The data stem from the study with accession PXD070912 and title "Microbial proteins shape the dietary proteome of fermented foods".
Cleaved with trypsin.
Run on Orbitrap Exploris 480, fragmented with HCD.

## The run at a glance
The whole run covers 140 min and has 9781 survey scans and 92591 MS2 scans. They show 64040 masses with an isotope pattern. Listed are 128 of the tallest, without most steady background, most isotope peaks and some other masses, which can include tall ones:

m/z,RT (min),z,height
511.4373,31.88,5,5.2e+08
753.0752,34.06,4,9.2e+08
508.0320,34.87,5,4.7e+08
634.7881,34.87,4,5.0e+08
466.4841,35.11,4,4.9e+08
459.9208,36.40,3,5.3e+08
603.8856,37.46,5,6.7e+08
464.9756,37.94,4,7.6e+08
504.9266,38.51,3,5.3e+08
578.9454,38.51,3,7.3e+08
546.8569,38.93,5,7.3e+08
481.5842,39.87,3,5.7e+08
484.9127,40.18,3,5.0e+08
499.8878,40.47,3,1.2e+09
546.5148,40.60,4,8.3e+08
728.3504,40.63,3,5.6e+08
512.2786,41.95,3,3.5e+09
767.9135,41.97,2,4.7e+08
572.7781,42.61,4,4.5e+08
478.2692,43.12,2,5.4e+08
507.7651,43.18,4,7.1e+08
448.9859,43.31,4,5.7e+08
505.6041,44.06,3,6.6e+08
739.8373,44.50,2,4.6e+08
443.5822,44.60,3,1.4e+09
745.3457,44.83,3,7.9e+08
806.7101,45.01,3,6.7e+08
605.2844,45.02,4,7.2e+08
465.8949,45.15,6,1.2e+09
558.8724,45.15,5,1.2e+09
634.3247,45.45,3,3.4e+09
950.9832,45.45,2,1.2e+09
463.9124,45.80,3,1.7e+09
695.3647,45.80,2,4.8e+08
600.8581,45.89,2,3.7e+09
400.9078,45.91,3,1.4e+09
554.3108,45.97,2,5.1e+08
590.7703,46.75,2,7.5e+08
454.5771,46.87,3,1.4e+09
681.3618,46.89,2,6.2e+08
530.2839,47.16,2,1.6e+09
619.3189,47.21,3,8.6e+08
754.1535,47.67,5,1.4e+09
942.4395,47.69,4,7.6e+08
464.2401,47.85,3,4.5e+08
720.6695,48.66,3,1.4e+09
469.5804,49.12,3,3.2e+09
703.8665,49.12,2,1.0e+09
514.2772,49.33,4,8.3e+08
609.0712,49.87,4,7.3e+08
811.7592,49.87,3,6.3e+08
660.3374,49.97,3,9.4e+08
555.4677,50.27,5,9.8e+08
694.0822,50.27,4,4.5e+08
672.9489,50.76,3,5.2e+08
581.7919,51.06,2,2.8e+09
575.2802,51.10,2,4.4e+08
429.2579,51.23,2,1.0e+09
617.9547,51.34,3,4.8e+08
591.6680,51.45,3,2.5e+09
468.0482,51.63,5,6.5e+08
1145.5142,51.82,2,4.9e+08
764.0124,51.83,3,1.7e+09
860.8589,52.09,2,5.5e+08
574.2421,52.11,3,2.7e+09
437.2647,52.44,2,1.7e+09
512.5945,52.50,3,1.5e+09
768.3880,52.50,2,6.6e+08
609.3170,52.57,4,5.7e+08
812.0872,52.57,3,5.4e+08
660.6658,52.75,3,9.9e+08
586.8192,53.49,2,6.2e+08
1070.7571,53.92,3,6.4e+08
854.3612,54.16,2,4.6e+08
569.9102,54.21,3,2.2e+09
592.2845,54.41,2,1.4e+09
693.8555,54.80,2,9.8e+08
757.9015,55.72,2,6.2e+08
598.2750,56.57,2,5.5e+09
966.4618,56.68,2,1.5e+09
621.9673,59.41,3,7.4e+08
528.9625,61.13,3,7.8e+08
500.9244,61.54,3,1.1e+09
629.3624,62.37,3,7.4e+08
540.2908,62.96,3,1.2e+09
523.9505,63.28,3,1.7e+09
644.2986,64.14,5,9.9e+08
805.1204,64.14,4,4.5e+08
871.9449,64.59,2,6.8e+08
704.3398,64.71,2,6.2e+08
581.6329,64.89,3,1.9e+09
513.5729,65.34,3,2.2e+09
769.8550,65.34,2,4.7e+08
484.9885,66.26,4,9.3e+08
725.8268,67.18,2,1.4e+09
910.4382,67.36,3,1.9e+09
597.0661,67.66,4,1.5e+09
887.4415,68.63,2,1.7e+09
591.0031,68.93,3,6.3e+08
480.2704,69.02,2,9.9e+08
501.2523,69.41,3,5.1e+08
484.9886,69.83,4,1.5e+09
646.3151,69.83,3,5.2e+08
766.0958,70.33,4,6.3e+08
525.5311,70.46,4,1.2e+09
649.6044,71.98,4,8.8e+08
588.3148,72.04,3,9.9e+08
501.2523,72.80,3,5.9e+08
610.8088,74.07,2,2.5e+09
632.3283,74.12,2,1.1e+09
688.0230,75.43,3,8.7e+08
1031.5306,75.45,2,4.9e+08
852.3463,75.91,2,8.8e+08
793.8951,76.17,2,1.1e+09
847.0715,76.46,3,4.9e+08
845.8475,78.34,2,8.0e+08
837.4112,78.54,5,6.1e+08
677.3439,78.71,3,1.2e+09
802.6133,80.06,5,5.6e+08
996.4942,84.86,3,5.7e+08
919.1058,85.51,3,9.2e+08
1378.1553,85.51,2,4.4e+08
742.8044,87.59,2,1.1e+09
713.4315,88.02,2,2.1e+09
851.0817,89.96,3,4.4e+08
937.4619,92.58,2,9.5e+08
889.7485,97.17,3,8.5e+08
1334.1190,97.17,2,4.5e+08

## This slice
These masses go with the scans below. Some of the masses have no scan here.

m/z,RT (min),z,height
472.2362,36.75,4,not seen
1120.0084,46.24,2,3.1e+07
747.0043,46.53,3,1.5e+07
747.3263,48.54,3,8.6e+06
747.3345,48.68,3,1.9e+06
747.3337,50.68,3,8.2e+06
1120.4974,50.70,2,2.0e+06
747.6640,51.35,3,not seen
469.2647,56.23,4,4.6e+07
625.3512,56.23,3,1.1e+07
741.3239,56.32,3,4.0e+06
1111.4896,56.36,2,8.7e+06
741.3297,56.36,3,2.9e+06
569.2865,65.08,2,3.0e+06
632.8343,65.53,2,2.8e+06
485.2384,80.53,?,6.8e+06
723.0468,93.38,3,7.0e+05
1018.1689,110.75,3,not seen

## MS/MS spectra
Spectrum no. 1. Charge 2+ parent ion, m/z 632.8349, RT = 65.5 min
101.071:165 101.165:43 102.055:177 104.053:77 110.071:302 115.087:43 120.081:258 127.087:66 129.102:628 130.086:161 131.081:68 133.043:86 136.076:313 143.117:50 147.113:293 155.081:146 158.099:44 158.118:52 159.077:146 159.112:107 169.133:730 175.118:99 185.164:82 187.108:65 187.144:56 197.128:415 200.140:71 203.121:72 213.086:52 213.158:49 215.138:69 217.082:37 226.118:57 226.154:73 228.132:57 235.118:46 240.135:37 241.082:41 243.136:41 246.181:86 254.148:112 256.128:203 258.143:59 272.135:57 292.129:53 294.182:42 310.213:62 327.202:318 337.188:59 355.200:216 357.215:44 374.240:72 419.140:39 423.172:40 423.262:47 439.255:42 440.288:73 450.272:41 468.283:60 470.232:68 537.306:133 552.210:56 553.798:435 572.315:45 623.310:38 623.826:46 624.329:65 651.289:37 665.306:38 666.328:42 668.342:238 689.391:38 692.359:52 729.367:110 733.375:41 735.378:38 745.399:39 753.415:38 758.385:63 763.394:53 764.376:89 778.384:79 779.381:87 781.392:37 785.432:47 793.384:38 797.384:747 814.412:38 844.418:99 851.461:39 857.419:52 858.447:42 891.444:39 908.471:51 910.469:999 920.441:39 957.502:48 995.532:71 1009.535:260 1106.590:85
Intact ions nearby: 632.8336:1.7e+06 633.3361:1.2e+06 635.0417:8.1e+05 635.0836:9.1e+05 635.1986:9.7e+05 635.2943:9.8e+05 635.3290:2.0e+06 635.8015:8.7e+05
Peak assignments:
129.102 → y1-H2O
136.076 → imm(Y)
147.113 → y1
102.055 → imm(E)
101.071 → imm(Q)
130.086 → y1-NH3
537.306 → y4
246.181 → y2
374.240 → y3
624.329 → parent-NH3^2+
623.826 → parent-H2O^2+
357.215 → y3-NH3
891.444 → b7
Best hit: TVQRENYQVK (weak, 60%)

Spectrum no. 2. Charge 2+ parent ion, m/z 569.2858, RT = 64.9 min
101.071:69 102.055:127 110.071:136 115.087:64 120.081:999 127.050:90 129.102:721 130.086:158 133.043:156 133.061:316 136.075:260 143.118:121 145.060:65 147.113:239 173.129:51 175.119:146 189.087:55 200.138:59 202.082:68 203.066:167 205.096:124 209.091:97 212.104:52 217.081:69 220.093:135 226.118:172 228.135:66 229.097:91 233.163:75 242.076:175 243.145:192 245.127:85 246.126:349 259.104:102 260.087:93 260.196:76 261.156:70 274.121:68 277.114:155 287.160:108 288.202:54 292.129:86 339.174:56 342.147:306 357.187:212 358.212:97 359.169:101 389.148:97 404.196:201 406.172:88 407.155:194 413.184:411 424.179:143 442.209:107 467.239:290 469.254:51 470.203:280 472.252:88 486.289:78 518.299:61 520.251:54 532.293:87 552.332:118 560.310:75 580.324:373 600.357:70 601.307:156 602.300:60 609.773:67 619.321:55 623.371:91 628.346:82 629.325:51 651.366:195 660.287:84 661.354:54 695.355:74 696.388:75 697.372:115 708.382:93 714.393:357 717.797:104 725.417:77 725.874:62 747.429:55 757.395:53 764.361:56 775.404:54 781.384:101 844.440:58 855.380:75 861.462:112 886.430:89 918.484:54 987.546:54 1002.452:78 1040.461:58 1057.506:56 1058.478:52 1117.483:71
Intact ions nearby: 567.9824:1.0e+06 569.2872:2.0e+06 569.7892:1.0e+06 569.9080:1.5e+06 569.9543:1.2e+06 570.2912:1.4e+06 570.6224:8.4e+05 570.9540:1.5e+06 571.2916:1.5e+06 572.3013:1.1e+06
Peak assignments:
120.081 → imm(F)
714.393 → b6
133.061 → y1
357.187 → b3
407.155 → y4-NH3
243.145 → b2
226.118 → b2-NH3
203.066 → y2-NH3
601.307 → b5
277.114 → y3
424.179 → y4
220.093 → y2
697.372 → b6-NH3
861.462 → b7
259.104 → y3-H2O
359.169 → NPF internal
781.384 → y7
358.212 → PFL internal
260.087 → y3-NH3
406.172 → y4-H2O
472.252 → NPFL internal
292.129 → FGS internal
696.388 → b6-H2O
202.082 → y2-H2O
844.440 → b7-NH3
764.361 → y7-NH3
339.174 → b3-H2O
918.484 → b8
Best hit: NKNPFLFGSN (very strong, 99%)

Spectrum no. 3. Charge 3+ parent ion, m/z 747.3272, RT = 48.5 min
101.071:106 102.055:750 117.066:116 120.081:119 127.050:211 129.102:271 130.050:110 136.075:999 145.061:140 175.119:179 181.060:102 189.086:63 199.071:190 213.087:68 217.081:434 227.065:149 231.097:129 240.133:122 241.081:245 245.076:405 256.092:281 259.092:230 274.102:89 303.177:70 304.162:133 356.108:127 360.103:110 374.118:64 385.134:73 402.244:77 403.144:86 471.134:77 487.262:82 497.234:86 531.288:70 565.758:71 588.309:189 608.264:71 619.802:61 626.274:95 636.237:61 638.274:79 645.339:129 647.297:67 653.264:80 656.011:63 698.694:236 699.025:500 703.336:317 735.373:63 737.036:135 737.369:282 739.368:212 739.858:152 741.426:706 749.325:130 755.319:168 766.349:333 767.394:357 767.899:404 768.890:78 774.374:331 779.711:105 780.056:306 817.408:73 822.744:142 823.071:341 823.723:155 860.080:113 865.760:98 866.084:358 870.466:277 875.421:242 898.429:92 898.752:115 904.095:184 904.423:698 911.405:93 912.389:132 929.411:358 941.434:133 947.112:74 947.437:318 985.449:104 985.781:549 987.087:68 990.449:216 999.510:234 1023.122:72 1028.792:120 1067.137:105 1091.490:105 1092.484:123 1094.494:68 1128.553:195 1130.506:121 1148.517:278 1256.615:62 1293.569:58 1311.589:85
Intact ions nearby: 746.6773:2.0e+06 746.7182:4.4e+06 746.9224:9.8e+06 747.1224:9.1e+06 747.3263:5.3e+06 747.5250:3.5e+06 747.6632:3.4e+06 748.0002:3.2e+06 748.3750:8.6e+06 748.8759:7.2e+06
Peak assignments:
136.075 → imm(Y)
929.411 → b9
766.349 → b8
774.374 → y8
703.336 → y7
256.092 → GN[Deamidated]T-H2O internal
1148.517 → y12
875.421 → y9
990.449 → y10
588.309 → y6
175.119 → y1
912.389 → b9-NH3
749.325 → b8-NH3
1092.484 → b10
1130.506 → y12-H2O
101.071 → a1
1091.490 → y11
911.405 → b9-H2O
274.102 → GN[Deamidated]T internal
403.144 → DTAD internal
1311.589 → y13
487.262 → y5
653.264 → b7
565.758 → y12-H2O^2+
636.237 → b7-NH3
1293.569 → y13-H2O
Best hit: QHGN[Deamidated]TGGLYYGTDTADTGTGPR (strong, 85%)

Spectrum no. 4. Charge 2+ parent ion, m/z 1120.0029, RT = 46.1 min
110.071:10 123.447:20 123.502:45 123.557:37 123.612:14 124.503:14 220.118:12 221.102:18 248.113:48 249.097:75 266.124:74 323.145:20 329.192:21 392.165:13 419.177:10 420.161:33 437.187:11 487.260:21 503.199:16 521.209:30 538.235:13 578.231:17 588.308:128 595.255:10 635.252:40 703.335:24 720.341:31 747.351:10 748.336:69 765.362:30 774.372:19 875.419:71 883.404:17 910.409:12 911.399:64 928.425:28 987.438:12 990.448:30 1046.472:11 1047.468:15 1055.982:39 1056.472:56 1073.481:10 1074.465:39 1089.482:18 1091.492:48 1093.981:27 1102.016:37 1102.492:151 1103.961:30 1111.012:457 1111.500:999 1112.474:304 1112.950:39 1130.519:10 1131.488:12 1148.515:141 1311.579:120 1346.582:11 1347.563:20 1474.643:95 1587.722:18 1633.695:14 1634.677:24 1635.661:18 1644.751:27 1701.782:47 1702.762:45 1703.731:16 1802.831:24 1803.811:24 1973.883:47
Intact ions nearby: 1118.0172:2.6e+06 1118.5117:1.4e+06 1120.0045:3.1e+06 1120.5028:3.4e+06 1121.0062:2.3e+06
Against scan 3, the neutral mass is about 0.97 Da lighter. Shared peaks include that scan's y5, y6, y7, y8, y9, y10 and y13. Shifted by that mass: scan 3's b9 to 928.425, b10 to 1091.492.
Peak assignments:
1148.515 → b11
588.308 → y6
1311.579 → y13
1474.643 → y14
249.097 → b2-NH3
266.124 → b2
875.419 → y9
748.336 → b8-NH3
911.399 → b9-NH3
248.113 → b2-H2O
1091.492 → b10
1701.782 → y17
1973.883 → y20
635.252 → b7-NH3
1074.465 → b10-NH3
1055.982 → y21^2+
420.161 → b4-NH3
765.362 → b8
990.448 → y10
521.209 → b5-NH3
928.425 → b9
1644.751 → y16
1634.677 → b16-NH3
703.335 → y7
487.260 → y5
329.192 → y3
1347.563 → b13-NH3
323.145 → b3
774.372 → y8
1587.722 → y15
578.231 → b6-NH3
1047.468 → y21-NH3^2+
1633.695 → b16-H2O
538.235 → b5
1131.488 → b11-NH3
987.438 → y20^2+
910.409 → b9-H2O
437.187 → b4
1346.582 → b13-H2O
747.351 → b8-H2O
595.255 → b6
110.071 → imm(H)
419.177 → b4-H2O
1073.481 → b10-H2O
Best hit: QHGNTGGLYYGTDTADTGTGPR (very strong, 99%)

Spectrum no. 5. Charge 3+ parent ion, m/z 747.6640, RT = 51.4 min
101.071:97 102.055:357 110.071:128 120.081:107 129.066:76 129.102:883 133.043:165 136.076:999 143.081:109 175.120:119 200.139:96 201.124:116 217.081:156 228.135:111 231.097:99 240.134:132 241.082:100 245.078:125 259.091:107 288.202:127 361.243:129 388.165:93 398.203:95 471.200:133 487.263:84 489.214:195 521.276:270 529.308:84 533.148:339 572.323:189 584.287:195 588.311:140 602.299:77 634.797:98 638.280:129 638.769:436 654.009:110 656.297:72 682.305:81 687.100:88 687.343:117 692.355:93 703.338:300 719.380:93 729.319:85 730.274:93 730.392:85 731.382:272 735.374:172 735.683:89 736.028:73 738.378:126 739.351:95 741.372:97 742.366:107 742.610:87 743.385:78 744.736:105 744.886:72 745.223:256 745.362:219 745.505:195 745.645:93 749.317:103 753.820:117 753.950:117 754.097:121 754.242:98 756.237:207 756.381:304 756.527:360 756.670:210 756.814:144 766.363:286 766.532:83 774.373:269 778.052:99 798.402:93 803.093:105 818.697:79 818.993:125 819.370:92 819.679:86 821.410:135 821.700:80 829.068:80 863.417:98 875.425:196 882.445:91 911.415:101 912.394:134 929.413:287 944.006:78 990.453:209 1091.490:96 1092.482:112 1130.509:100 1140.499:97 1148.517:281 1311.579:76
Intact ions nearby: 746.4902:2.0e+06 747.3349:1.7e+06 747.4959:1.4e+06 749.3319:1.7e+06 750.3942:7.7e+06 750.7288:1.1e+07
Peak assignments:
136.076 → imm(Y)
703.338 → y7
929.413 → b9
1148.517 → y12
774.373 → y8
990.453 → y10
875.425 → y9
588.311 → y6
912.394 → b9-NH3
110.071 → imm(H)
175.120 → y1
1092.482 → b10
228.135 → GGL internal
749.317 → b8-NH3
911.415 → b9-H2O
1130.509 → y12-H2O
101.071 → a1
1091.490 → y11
729.319 → y14-NH3^2+
487.263 → y5
1311.579 → y13
656.297 → y13^2+
Best hit: QHGN[Deamidated]TGGLYYGTDTADTGTGPR picked at isotope +1 (strong, 85%)

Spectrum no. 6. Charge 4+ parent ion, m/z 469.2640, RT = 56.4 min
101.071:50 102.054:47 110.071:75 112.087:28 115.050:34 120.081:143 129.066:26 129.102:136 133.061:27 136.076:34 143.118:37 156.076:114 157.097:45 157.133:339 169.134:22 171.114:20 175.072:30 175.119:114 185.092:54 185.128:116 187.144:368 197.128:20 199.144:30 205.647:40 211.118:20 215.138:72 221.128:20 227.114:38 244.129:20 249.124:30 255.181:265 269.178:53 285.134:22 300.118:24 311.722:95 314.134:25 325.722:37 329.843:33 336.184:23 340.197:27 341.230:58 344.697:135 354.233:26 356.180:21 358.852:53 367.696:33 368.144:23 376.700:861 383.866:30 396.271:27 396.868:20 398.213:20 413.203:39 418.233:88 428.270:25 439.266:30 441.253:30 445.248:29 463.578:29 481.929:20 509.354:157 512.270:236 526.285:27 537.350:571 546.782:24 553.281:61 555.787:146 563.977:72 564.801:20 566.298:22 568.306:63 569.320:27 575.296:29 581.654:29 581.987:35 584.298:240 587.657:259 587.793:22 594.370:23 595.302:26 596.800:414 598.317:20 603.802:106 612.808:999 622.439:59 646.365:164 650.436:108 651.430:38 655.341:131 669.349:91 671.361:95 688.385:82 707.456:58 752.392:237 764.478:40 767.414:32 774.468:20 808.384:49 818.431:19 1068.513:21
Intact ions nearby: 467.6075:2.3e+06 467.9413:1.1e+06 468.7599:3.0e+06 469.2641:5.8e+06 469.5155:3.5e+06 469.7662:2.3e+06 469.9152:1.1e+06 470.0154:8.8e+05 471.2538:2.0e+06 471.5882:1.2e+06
Peak assignments:
612.808 → y11^2+
537.350 → b5
157.133 → a2
587.657 → y16^3+
584.298 → y10^2+
512.270 → y8^2+
509.354 → a5
555.787 → y9^2+
120.081 → imm(F)
344.697 → y5^2+
185.128 → b2
175.119 → y1
650.436 → b6
603.802 → y11-H2O^2+
671.361 → y5-NH3
669.349 → y12^2+
418.233 → y6^2+
688.385 → y5
563.977 → y15^3+
622.439 → a6
707.456 → b7
341.230 → b3
269.178 → b5^2+
764.478 → b8
325.722 → b6^2+
143.118 → LG-CO internal
136.076 → imm(Y)
115.050 → GG internal
767.414 → y14^2+
249.124 → TF internal
175.072 → SS internal
575.296 → y10-H2O^2+
112.087 → imm(R-NH3)
354.233 → b7^2+
428.270 → y3
546.782 → y9-H2O^2+
336.184 → y5-NH3^2+
169.134 → PV-CO internal
171.114 → LG internal
197.128 → PV internal
221.128 → TF-CO internal
818.431 → y6-NH3
Best hit: LARPVLGGSSTFPYPRR (very strong, 99%)

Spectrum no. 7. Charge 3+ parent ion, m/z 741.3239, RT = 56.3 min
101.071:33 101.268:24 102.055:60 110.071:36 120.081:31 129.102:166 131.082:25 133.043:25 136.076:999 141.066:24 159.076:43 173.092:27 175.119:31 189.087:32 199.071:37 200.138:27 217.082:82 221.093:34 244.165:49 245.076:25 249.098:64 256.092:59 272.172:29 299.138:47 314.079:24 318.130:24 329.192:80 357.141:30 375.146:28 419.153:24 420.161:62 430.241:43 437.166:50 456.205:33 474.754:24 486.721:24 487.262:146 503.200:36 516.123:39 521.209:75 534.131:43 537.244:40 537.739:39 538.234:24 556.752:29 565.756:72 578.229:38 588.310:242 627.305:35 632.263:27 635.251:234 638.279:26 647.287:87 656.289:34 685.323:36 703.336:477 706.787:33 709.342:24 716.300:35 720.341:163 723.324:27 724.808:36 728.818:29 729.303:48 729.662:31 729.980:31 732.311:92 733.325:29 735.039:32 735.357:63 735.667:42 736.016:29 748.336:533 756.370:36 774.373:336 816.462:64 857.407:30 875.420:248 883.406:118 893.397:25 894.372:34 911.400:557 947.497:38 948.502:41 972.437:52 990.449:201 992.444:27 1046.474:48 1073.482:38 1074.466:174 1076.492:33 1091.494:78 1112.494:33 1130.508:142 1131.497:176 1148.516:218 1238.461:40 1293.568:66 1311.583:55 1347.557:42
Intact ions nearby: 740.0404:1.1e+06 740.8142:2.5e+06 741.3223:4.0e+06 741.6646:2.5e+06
Against scan 4, this peptide measures about 17.04 Da lighter. The peaks in common include scan 4's y3, y5, y6, y7, y8, y9, y10 and y13. Shifted by that mass: that scan's b8 to 748.336, b9 to 911.400, b10 to 1074.466.
Peak assignments:
136.076 → imm(Y)
911.400 → b9
748.336 → b8
703.336 → y7
774.373 → y8
875.420 → y9
588.310 → y6
635.251 → b7
1148.516 → y12
990.449 → y10
1074.466 → b10
720.341 → a8
487.262 → y5
1130.508 → y12-H2O
883.406 → a9
647.287 → y13-H2O^2+
217.082 → TD internal
329.192 → y3
1091.494 → y11
521.209 → b5
565.756 → y12-H2O^2+
1293.568 → y13-H2O
249.098 → b2
420.161 → b4
1311.583 → y13
972.437 → y10-H2O
437.166 → YGTD internal
1046.474 → a10
159.076 → TG internal
430.241 → y4
1347.557 → b13
537.244 → y11-H2O^2+
537.739 → b10^2+
578.229 → b6
1073.482 → y11-H2O
199.071 → TD-H2O internal
756.370 → y8-H2O
110.071 → imm(H)
724.808 → b14^2+
503.200 → b5-H2O
685.323 → y7-H2O
716.300 → b14-NH3^2+
221.093 → YG internal
656.289 → y13^2+
894.372 → b9-NH3
101.071 → imm(Q)
456.205 → b9^2+
189.087 → TD-CO internal
175.119 → y1
857.407 → y9-H2O
272.172 → y2
728.818 → y14-H2O^2+
173.092 → TA internal
893.397 → b9-H2O
131.082 → TG-CO internal
318.130 → b7^2+
141.066 → TG-H2O internal
486.721 → y10-H2O^2+
Best hit: [Gln->pyro-Glu]-QHGNTGGLYYGTDTADTGTGPR (strong, 90%)

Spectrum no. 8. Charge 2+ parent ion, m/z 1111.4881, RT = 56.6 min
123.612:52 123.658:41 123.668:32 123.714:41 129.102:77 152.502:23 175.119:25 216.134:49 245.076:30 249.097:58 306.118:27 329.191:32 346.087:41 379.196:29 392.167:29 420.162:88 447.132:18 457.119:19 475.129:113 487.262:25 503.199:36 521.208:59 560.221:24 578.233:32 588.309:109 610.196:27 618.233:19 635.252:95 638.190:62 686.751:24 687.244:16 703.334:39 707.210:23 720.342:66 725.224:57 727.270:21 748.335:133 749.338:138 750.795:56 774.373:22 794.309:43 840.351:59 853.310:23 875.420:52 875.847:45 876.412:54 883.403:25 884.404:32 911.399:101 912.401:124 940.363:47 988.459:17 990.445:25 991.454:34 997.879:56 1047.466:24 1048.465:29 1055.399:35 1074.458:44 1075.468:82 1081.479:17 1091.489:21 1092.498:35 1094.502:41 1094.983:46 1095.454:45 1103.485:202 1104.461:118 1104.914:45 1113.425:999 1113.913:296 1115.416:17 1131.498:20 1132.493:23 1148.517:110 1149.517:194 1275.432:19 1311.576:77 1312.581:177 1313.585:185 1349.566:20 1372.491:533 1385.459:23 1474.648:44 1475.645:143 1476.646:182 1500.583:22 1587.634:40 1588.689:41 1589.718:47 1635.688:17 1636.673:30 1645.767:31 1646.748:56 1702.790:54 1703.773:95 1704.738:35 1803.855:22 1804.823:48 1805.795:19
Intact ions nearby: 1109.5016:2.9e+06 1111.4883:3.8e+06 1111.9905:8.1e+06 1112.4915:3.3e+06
Same neutral mass as scan 7, at another charge and at about the same time. Recurring here: scan 7's y6, y7, y8, y9, y10, y11, y12 and y13.
Peak assignments:
748.335 → b8
1148.517 → y12
588.309 → y6
911.399 → b9
635.252 → b7
420.162 → b4
1311.576 → y13
720.342 → a8
521.208 → b5
249.097 → b2
875.420 → y9
1474.648 → y14
1074.458 → b10
703.334 → y7
503.199 → b5-H2O
578.233 → b6
329.191 → y3
392.167 → a4
306.118 → b3
487.262 → y5
990.445 → y10
883.403 → a9
175.119 → y1
560.221 → b6-H2O
1047.466 → y21-NH3^2+
774.373 → y8
1091.489 → y11
618.233 → b7-NH3
Best hit: [Gln->pyro-Glu]-QHGNTGGLYYGTDTADTGTGPR (very strong, 99%)

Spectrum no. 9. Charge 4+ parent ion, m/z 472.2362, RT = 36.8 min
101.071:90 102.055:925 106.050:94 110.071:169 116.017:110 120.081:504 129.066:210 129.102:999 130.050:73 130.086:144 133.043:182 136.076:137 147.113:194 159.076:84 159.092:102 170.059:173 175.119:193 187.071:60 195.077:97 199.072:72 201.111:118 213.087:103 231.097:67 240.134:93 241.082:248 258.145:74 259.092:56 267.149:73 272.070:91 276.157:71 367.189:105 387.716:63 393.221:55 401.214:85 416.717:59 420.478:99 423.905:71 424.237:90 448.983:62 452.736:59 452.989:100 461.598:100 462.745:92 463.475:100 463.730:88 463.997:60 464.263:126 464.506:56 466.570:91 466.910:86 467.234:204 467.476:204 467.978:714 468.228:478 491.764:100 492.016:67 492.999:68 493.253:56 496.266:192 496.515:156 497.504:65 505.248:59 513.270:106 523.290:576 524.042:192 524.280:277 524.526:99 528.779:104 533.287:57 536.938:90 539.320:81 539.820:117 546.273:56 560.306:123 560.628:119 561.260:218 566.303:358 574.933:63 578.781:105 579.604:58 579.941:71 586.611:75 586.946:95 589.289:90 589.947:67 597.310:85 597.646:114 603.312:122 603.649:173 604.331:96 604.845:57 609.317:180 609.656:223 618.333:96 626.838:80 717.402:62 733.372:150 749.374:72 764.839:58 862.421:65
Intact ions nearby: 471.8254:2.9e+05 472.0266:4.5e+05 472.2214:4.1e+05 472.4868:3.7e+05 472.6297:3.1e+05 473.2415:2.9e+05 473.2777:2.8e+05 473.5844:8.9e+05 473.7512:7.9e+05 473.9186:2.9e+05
Peak assignments:
129.102 → y1-H2O
102.055 → imm(E)
467.978 → parent-NH3^4+
120.081 → imm(F)
468.228 → parent-NH3^4+ 13C
147.113 → y1
733.372 → y6
130.086 → y1-NH3
367.189 → y6^2+
578.781 → y9^2+
586.946 → y15^3+ 13C
586.611 → y15^3+
258.145 → y2-H2O
267.149 → y4^2+
276.157 → y2
862.421 → y7
505.248 → y8^2+
764.839 → y13^2+
533.287 → y4
Best hit: KTKGEGEFFEAEKEEK (very strong, 99%)

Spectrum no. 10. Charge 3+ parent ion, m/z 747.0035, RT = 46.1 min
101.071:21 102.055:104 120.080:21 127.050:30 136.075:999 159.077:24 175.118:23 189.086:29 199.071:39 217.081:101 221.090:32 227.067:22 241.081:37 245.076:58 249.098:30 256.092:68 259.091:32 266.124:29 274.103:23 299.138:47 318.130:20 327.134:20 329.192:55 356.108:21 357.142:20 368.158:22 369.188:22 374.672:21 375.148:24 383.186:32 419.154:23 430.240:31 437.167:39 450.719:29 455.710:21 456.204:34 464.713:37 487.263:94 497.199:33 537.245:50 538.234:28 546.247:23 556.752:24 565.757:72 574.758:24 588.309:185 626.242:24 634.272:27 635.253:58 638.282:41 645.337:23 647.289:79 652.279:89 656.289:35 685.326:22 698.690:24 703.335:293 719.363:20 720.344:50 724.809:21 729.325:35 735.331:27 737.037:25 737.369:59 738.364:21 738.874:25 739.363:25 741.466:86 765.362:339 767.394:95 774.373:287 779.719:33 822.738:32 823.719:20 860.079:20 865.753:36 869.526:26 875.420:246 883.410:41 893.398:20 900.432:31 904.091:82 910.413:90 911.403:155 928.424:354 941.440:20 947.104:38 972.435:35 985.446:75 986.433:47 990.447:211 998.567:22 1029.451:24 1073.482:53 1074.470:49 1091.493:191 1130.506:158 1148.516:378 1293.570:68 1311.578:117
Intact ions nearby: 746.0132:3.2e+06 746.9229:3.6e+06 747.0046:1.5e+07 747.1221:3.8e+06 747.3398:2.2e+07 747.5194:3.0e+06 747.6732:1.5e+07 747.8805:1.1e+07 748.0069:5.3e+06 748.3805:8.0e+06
The same neutral mass as scan 4, at another charge and at about the same time. Shared peaks include scan 4's y3, y5, y6, y7, y8, y9, y10 and y13.
Peak assignments:
136.075 → imm(Y)
1148.516 → b11
928.424 → b9
765.362 → b8
703.335 → y7
774.373 → y8
875.420 → y9
990.447 → y10
1091.493 → b10
588.309 → y6
1130.506 → b11-H2O
911.403 → b9-NH3
1311.578 → y13
217.081 → TD internal
487.263 → y5
910.413 → b9-H2O
652.279 → b7
647.289 → y13-H2O^2+
565.757 → b11-H2O^2+
256.092 → GTD-H2O internal
1293.570 → y13-H2O
737.369 → a8
635.253 → b7-NH3
329.192 → y3
1073.482 → b10-H2O
537.245 → b10-H2O^2+
1074.470 → b10-NH3
299.138 → YY-CO internal
199.071 → TD-H2O internal
437.167 → YGTD internal
464.713 → b9^2+
972.435 → y10-H2O
656.289 → y13^2+
456.204 → b9-NH3^2+
383.186 → b8^2+
221.090 → YG internal
430.240 → y4
900.432 → a9
249.098 → b2-NH3
189.086 → TD-CO internal
266.124 → b2
538.234 → b5
634.272 → b7-H2O
574.758 → b11^2+
375.148 → GTDT internal
159.077 → TG internal
546.247 → b10^2+
274.103 → GTD internal
175.118 → y1
685.326 → y7-H2O
724.809 → b14-NH3^2+
374.672 → b8-NH3^2+
101.071 → a1
455.710 → b9-H2O^2+
893.398 → y18-NH3^2+
318.130 → b7-NH3^2+
327.134 → YY internal
Best hit: QHGNTGGLYYGTDTADTGTGPR (very strong, 99%)

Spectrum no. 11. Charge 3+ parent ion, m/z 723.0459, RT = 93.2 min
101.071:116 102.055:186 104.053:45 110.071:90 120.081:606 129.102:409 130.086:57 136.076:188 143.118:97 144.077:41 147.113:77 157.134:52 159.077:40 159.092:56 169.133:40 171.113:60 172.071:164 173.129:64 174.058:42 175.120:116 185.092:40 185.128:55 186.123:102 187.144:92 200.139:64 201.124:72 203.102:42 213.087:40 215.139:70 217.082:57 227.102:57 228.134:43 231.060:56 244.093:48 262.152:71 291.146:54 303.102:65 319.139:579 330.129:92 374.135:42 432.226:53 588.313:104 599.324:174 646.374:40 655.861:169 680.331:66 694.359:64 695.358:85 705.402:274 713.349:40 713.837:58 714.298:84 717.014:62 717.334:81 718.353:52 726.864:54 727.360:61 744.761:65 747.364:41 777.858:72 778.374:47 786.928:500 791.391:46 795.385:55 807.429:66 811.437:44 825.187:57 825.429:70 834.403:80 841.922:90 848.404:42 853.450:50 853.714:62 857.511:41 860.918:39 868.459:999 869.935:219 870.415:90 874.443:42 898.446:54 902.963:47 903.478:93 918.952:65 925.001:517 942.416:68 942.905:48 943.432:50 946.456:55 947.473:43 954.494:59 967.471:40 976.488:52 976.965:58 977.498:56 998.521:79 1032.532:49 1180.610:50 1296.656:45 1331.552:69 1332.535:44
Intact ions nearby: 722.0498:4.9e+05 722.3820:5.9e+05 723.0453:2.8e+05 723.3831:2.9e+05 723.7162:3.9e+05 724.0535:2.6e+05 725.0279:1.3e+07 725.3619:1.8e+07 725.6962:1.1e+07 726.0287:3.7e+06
Peak assignments:
868.459 → y16^2+
120.081 → imm(F)
319.139 → b3
925.001 → y17^2+
786.928 → y15^2+
705.402 → y14^2+
136.076 → imm(Y)
102.055 → imm(E)
599.324 → y12^2+
655.861 → y13^2+
172.071 → b2
175.120 → y1
588.313 → y6
143.118 → GI-CO internal
998.521 → y18^2+
171.113 → GI internal
185.128 → AI internal
291.146 → a3
898.446 → y9-H2O
432.226 → b4
157.134 → AI-CO internal
1180.610 → y12-NH3
228.134 → GGI internal
144.077 → a2
Best hit: NGFIYYVLPAIRGN[Deamidated]GGGIER (moderate, 70%)

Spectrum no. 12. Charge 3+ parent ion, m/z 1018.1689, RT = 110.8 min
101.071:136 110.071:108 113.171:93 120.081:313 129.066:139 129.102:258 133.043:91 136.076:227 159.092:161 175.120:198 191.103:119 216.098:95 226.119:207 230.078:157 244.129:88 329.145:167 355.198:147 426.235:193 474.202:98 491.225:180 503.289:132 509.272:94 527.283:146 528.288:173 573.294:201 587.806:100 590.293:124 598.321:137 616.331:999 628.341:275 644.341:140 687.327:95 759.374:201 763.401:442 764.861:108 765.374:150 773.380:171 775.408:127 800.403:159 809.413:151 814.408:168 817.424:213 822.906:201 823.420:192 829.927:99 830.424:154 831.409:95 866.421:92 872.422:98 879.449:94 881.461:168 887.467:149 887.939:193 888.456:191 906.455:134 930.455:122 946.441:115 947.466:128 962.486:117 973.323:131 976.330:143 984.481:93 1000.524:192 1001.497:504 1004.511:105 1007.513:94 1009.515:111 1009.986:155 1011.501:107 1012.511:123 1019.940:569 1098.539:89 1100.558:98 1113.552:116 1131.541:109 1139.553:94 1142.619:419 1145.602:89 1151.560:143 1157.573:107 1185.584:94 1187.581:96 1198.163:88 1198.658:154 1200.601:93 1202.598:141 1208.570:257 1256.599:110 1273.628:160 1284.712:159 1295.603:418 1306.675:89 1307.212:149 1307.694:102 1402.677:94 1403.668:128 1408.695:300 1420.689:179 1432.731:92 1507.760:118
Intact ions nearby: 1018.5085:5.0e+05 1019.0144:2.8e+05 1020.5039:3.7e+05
Peak assignments:
1295.603 → y13
120.081 → imm(F)
1408.695 → y14
628.341 → y6
1208.570 → y12
136.076 → imm(Y)
822.906 → b14^2+
175.120 → y1
887.939 → y18^2+
888.456 → y8-H2O
773.380 → b13^2+
814.408 → b14-NH3^2+
1151.560 → y11
906.455 → y8
775.408 → y7
1012.511 → parent-NH3^3+
1507.760 → y15
764.861 → b13-NH3^2+
1139.553 → b21^2+
1007.513 → y9
879.449 → b15^2+
133.043 → a1
1098.539 → b9-NH3
Best hit: C[Carbamidomethyl]DVDIRKDLYGN[Ammonia-loss]IVLSGGSTMFPGIADR (very weak, 30%)

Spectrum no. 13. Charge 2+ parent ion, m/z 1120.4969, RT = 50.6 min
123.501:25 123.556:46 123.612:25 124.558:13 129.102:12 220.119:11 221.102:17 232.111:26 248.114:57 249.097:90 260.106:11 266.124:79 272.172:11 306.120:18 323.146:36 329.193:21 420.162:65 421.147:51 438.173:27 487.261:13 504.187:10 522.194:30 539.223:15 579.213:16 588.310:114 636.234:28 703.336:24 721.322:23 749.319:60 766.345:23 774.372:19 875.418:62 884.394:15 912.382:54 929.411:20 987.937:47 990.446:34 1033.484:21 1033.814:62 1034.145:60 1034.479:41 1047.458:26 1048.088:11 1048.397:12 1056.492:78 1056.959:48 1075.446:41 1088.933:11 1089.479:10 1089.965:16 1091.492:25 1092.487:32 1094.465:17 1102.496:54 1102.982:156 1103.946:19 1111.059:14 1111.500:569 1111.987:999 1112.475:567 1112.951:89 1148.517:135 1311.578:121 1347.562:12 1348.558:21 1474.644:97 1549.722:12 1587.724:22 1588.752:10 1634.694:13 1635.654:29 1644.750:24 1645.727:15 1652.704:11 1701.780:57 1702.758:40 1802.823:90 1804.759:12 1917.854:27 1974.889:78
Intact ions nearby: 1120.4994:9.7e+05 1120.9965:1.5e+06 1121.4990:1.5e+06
The same neutral mass as scan 3, in a different charge state, but 2 min later. The peaks in common include that scan's y6, y7, y8, y9, y10, y11, y12 and y13.
Peak assignments:
1111.987 → parent-NH3^2+
1111.500 → parent-H2O^2+
1148.517 → y12
1311.578 → y13
588.310 → y6
1474.644 → y14
1802.823 → y18
249.097 → b2-NH3
266.124 → b2
420.162 → b4-H2O
875.418 → y9
749.319 → b8-NH3
248.114 → b2-H2O
1701.780 → y17
912.382 → b9-NH3
421.147 → b4-NH3
987.937 → y20^2+
1075.446 → b10-NH3
323.146 → b3
990.446 → y10
1092.487 → y11 13C
522.194 → b5-NH3
1635.654 → b16-NH3
636.234 → b7-NH3
438.173 → b4
1917.854 → y19
1047.458 → y21-H2O^2+
1091.492 → y11
703.336 → y7
1644.750 → y16
766.345 → b8
1587.724 → y15
329.193 → y3
929.411 → b9
774.372 → y8
306.120 → b3-NH3
579.213 → b6-NH3
539.223 → b5
487.261 → y5
1347.562 → b13-H2O
272.172 → y2
Best hit: QHGN[Deamidated]TGGLYYGTDTADTGTGPR (very strong, 99%)

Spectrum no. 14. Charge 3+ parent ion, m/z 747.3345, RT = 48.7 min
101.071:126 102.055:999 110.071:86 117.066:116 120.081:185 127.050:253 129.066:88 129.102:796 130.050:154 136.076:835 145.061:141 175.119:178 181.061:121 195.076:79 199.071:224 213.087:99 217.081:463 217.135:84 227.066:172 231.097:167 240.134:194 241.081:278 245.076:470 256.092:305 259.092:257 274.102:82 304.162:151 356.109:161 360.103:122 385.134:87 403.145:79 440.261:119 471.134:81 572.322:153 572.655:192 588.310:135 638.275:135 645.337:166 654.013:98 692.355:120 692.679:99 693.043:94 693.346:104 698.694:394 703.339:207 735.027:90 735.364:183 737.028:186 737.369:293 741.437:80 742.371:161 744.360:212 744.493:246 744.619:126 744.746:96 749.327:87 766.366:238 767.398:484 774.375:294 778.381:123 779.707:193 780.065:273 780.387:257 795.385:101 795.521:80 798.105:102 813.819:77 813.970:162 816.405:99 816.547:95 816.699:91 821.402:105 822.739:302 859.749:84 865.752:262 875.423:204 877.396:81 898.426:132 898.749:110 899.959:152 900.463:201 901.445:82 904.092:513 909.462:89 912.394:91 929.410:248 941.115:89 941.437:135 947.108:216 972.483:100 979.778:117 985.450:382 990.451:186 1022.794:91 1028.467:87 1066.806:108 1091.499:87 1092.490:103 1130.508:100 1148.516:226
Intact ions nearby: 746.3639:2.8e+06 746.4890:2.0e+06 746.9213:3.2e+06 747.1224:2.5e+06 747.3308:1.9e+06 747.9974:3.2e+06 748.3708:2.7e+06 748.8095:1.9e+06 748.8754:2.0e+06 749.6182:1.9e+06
The same neutral mass as scan 13, in a different charge state, but 2 min earlier. The peaks in common include that scan's b9, y6, y7, y8, y9, y10, y11 and y12.
Peak assignments:
136.076 → imm(Y)
774.375 → y8
929.410 → b9
1148.516 → y12
703.339 → y7
875.423 → y9
990.451 → y10
175.119 → y1
588.310 → y6
101.071 → a1
1130.508 → y12-H2O
912.394 → b9-NH3
749.327 → b8-NH3
1091.499 → y11
110.071 → imm(H)
Best hit: QHGN[Deamidated]TGGLYYGTDTADTGTGPR (moderate, 80%)

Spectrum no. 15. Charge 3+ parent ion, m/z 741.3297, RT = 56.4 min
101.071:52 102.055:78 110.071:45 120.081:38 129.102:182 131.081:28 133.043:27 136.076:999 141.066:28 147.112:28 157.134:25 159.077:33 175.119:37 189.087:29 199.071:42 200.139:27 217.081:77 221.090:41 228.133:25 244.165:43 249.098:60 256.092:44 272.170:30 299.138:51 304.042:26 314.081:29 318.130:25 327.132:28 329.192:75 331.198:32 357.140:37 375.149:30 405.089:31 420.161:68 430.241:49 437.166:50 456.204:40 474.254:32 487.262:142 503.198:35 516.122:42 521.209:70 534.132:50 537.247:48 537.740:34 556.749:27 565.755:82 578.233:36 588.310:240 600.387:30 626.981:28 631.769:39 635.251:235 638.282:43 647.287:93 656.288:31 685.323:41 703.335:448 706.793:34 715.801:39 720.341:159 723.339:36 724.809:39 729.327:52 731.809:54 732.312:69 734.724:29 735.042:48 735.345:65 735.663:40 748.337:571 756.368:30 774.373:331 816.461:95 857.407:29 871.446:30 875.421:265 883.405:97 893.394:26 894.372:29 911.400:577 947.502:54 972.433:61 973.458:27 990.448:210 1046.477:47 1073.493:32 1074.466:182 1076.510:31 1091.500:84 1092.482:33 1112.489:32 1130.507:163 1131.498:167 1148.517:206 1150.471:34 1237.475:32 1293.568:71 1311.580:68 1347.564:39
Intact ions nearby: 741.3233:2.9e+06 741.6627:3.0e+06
Same neutral mass as scan 8, at another charge and at about the same time. The peaks in common include scan 8's y6, y7, y8, y9, y10, y11, y12 and y13.
Peak assignments:
136.076 → imm(Y)
911.400 → b9
748.337 → b8
703.335 → y7
774.373 → y8
875.421 → y9
588.310 → y6
635.251 → b7
990.448 → y10
1148.517 → y12
1074.466 → b10
1130.507 → y12-H2O
720.341 → a8
487.262 → y5
883.405 → a9
647.287 → y13-H2O^2+
1091.500 → y11
565.755 → y12-H2O^2+
217.081 → TD internal
329.192 → y3
1293.568 → y13-H2O
521.209 → b5
420.161 → b4
1311.580 → y13
972.433 → y10-H2O
249.098 → b2
101.071 → imm(Q)
299.138 → YY-CO internal
437.166 → YGTD internal
430.241 → y4
537.247 → y11-H2O^2+
110.071 → imm(H)
199.071 → TD-H2O internal
685.323 → y7-H2O
221.090 → YG internal
456.204 → b9^2+
1347.564 → b13
715.801 → b14-H2O^2+
724.809 → b14^2+
175.119 → y1
578.233 → b6
503.198 → b5-H2O
537.740 → b10^2+
159.077 → TG internal
1073.493 → y11-H2O
656.288 → y13^2+
375.149 → GTDT internal
756.368 → y8-H2O
272.170 → y2
894.372 → b9-NH3
857.407 → y9-H2O
189.087 → TD-CO internal
131.081 → TG-CO internal
141.066 → TG-H2O internal
327.132 → YY internal
893.394 → b9-H2O
318.130 → b7^2+
228.133 → GGL internal
Best hit: [Gln->pyro-Glu]-QHGNTGGLYYGTDTADTGTGPR (very strong, 99%)

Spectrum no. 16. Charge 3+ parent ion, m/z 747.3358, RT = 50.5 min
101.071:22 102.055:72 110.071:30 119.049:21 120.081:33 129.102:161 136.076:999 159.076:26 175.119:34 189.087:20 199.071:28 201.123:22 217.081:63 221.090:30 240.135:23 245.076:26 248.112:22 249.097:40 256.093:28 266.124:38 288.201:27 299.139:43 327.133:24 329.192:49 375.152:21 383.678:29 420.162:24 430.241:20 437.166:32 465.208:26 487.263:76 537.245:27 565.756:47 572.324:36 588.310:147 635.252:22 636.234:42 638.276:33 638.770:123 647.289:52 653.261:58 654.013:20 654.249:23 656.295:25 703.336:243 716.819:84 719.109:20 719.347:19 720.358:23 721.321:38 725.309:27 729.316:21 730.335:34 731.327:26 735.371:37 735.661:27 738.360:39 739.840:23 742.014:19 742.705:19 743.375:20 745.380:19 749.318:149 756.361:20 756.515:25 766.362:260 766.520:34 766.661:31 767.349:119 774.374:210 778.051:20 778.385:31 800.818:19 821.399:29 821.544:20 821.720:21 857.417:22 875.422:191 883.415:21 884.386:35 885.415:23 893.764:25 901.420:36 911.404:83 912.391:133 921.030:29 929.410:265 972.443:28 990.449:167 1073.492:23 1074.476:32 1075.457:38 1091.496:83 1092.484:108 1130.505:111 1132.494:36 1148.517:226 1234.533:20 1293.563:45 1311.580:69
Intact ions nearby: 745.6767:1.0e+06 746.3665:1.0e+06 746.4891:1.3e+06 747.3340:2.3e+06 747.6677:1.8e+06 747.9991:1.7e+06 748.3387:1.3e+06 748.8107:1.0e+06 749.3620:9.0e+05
The same neutral mass as scan 13, at another charge and at about the same time. The peaks in common include scan 13's y6, y7, y8, y9, y10, y11, y12 and y13.
Peak assignments:
136.076 → imm(Y)
929.410 → b9
703.336 → y7
1148.517 → y12
774.374 → y8
875.422 → y9
990.449 → y10
749.318 → b8-NH3
588.310 → y6
912.391 → b9-NH3
1130.505 → y12-H2O
1092.484 → b10
911.404 → b9-H2O
1091.496 → y11
487.263 → y5
1311.580 → y13
217.081 → N[Deamidated]T internal
653.261 → b7
647.289 → y13-H2O^2+
329.192 → y3
565.756 → y12-H2O^2+
1293.563 → y13-H2O
636.234 → b7-NH3
249.097 → b2-NH3
266.124 → b2
1075.457 → b10-NH3
901.420 → a9
175.119 → y1
437.166 → YGTD internal
221.090 → YG internal
110.071 → imm(H)
383.678 → b8^2+
199.071 → N[Deamidated]T-H2O internal
972.443 → y10-H2O
537.245 → y11-H2O^2+
465.208 → b9^2+
159.076 → TG internal
656.295 → y13^2+
327.133 → b7^2+
420.162 → b4-H2O
1073.492 → y11-H2O
635.252 → b7-H2O
857.417 → y9-H2O
101.071 → a1
248.112 → b2-H2O
375.152 → GTDT internal
729.316 → y14-NH3^2+
430.241 → y4
189.087 → N[Deamidated]T-CO internal
756.361 → y8-H2O
Best hit: QHGN[Deamidated]TGGLYYGTDTADTGTGPR (strong, 90%)

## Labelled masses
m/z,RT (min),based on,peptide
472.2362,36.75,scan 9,KTKGEGEFFEAEKEEK
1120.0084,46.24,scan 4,QHGNTGGLYYGTDTADTGTGPR
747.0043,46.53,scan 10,QHGNTGGLYYGTDTADTGTGPR
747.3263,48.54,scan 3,QHGN[Deamidated]TGGLYYGTDTADTGTGPR
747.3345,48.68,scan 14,QHGN[Deamidated]TGGLYYGTDTADTGTGPR (uncertain)
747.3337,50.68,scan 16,QHGN[Deamidated]TGGLYYGTDTADTGTGPR
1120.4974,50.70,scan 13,QHGN[Deamidated]TGGLYYGTDTADTGTGPR
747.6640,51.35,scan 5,QHGN[Deamidated]TGGLYYGTDTADTGTGPR picked at isotope +1
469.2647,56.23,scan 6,LARPVLGGSSTFPYPRR
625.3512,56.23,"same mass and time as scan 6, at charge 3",LARPVLGGSSTFPYPRR
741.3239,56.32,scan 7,[Gln->pyro-Glu]-QHGNTGGLYYGTDTADTGTGPR
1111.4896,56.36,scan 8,[Gln->pyro-Glu]-QHGNTGGLYYGTDTADTGTGPR
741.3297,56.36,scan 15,[Gln->pyro-Glu]-QHGNTGGLYYGTDTADTGTGPR
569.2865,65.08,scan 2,NKNPFLFGSN
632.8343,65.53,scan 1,TVQRENYQVK (uncertain)
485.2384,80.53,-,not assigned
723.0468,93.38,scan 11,NGFIYYVLPAIRGN[Deamidated]GGGIER (uncertain)
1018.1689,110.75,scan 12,C[Carbamidomethyl]DVDIRKDLYGN[Ammonia-loss]IVLSGGSTMFPGIADR (only a guess)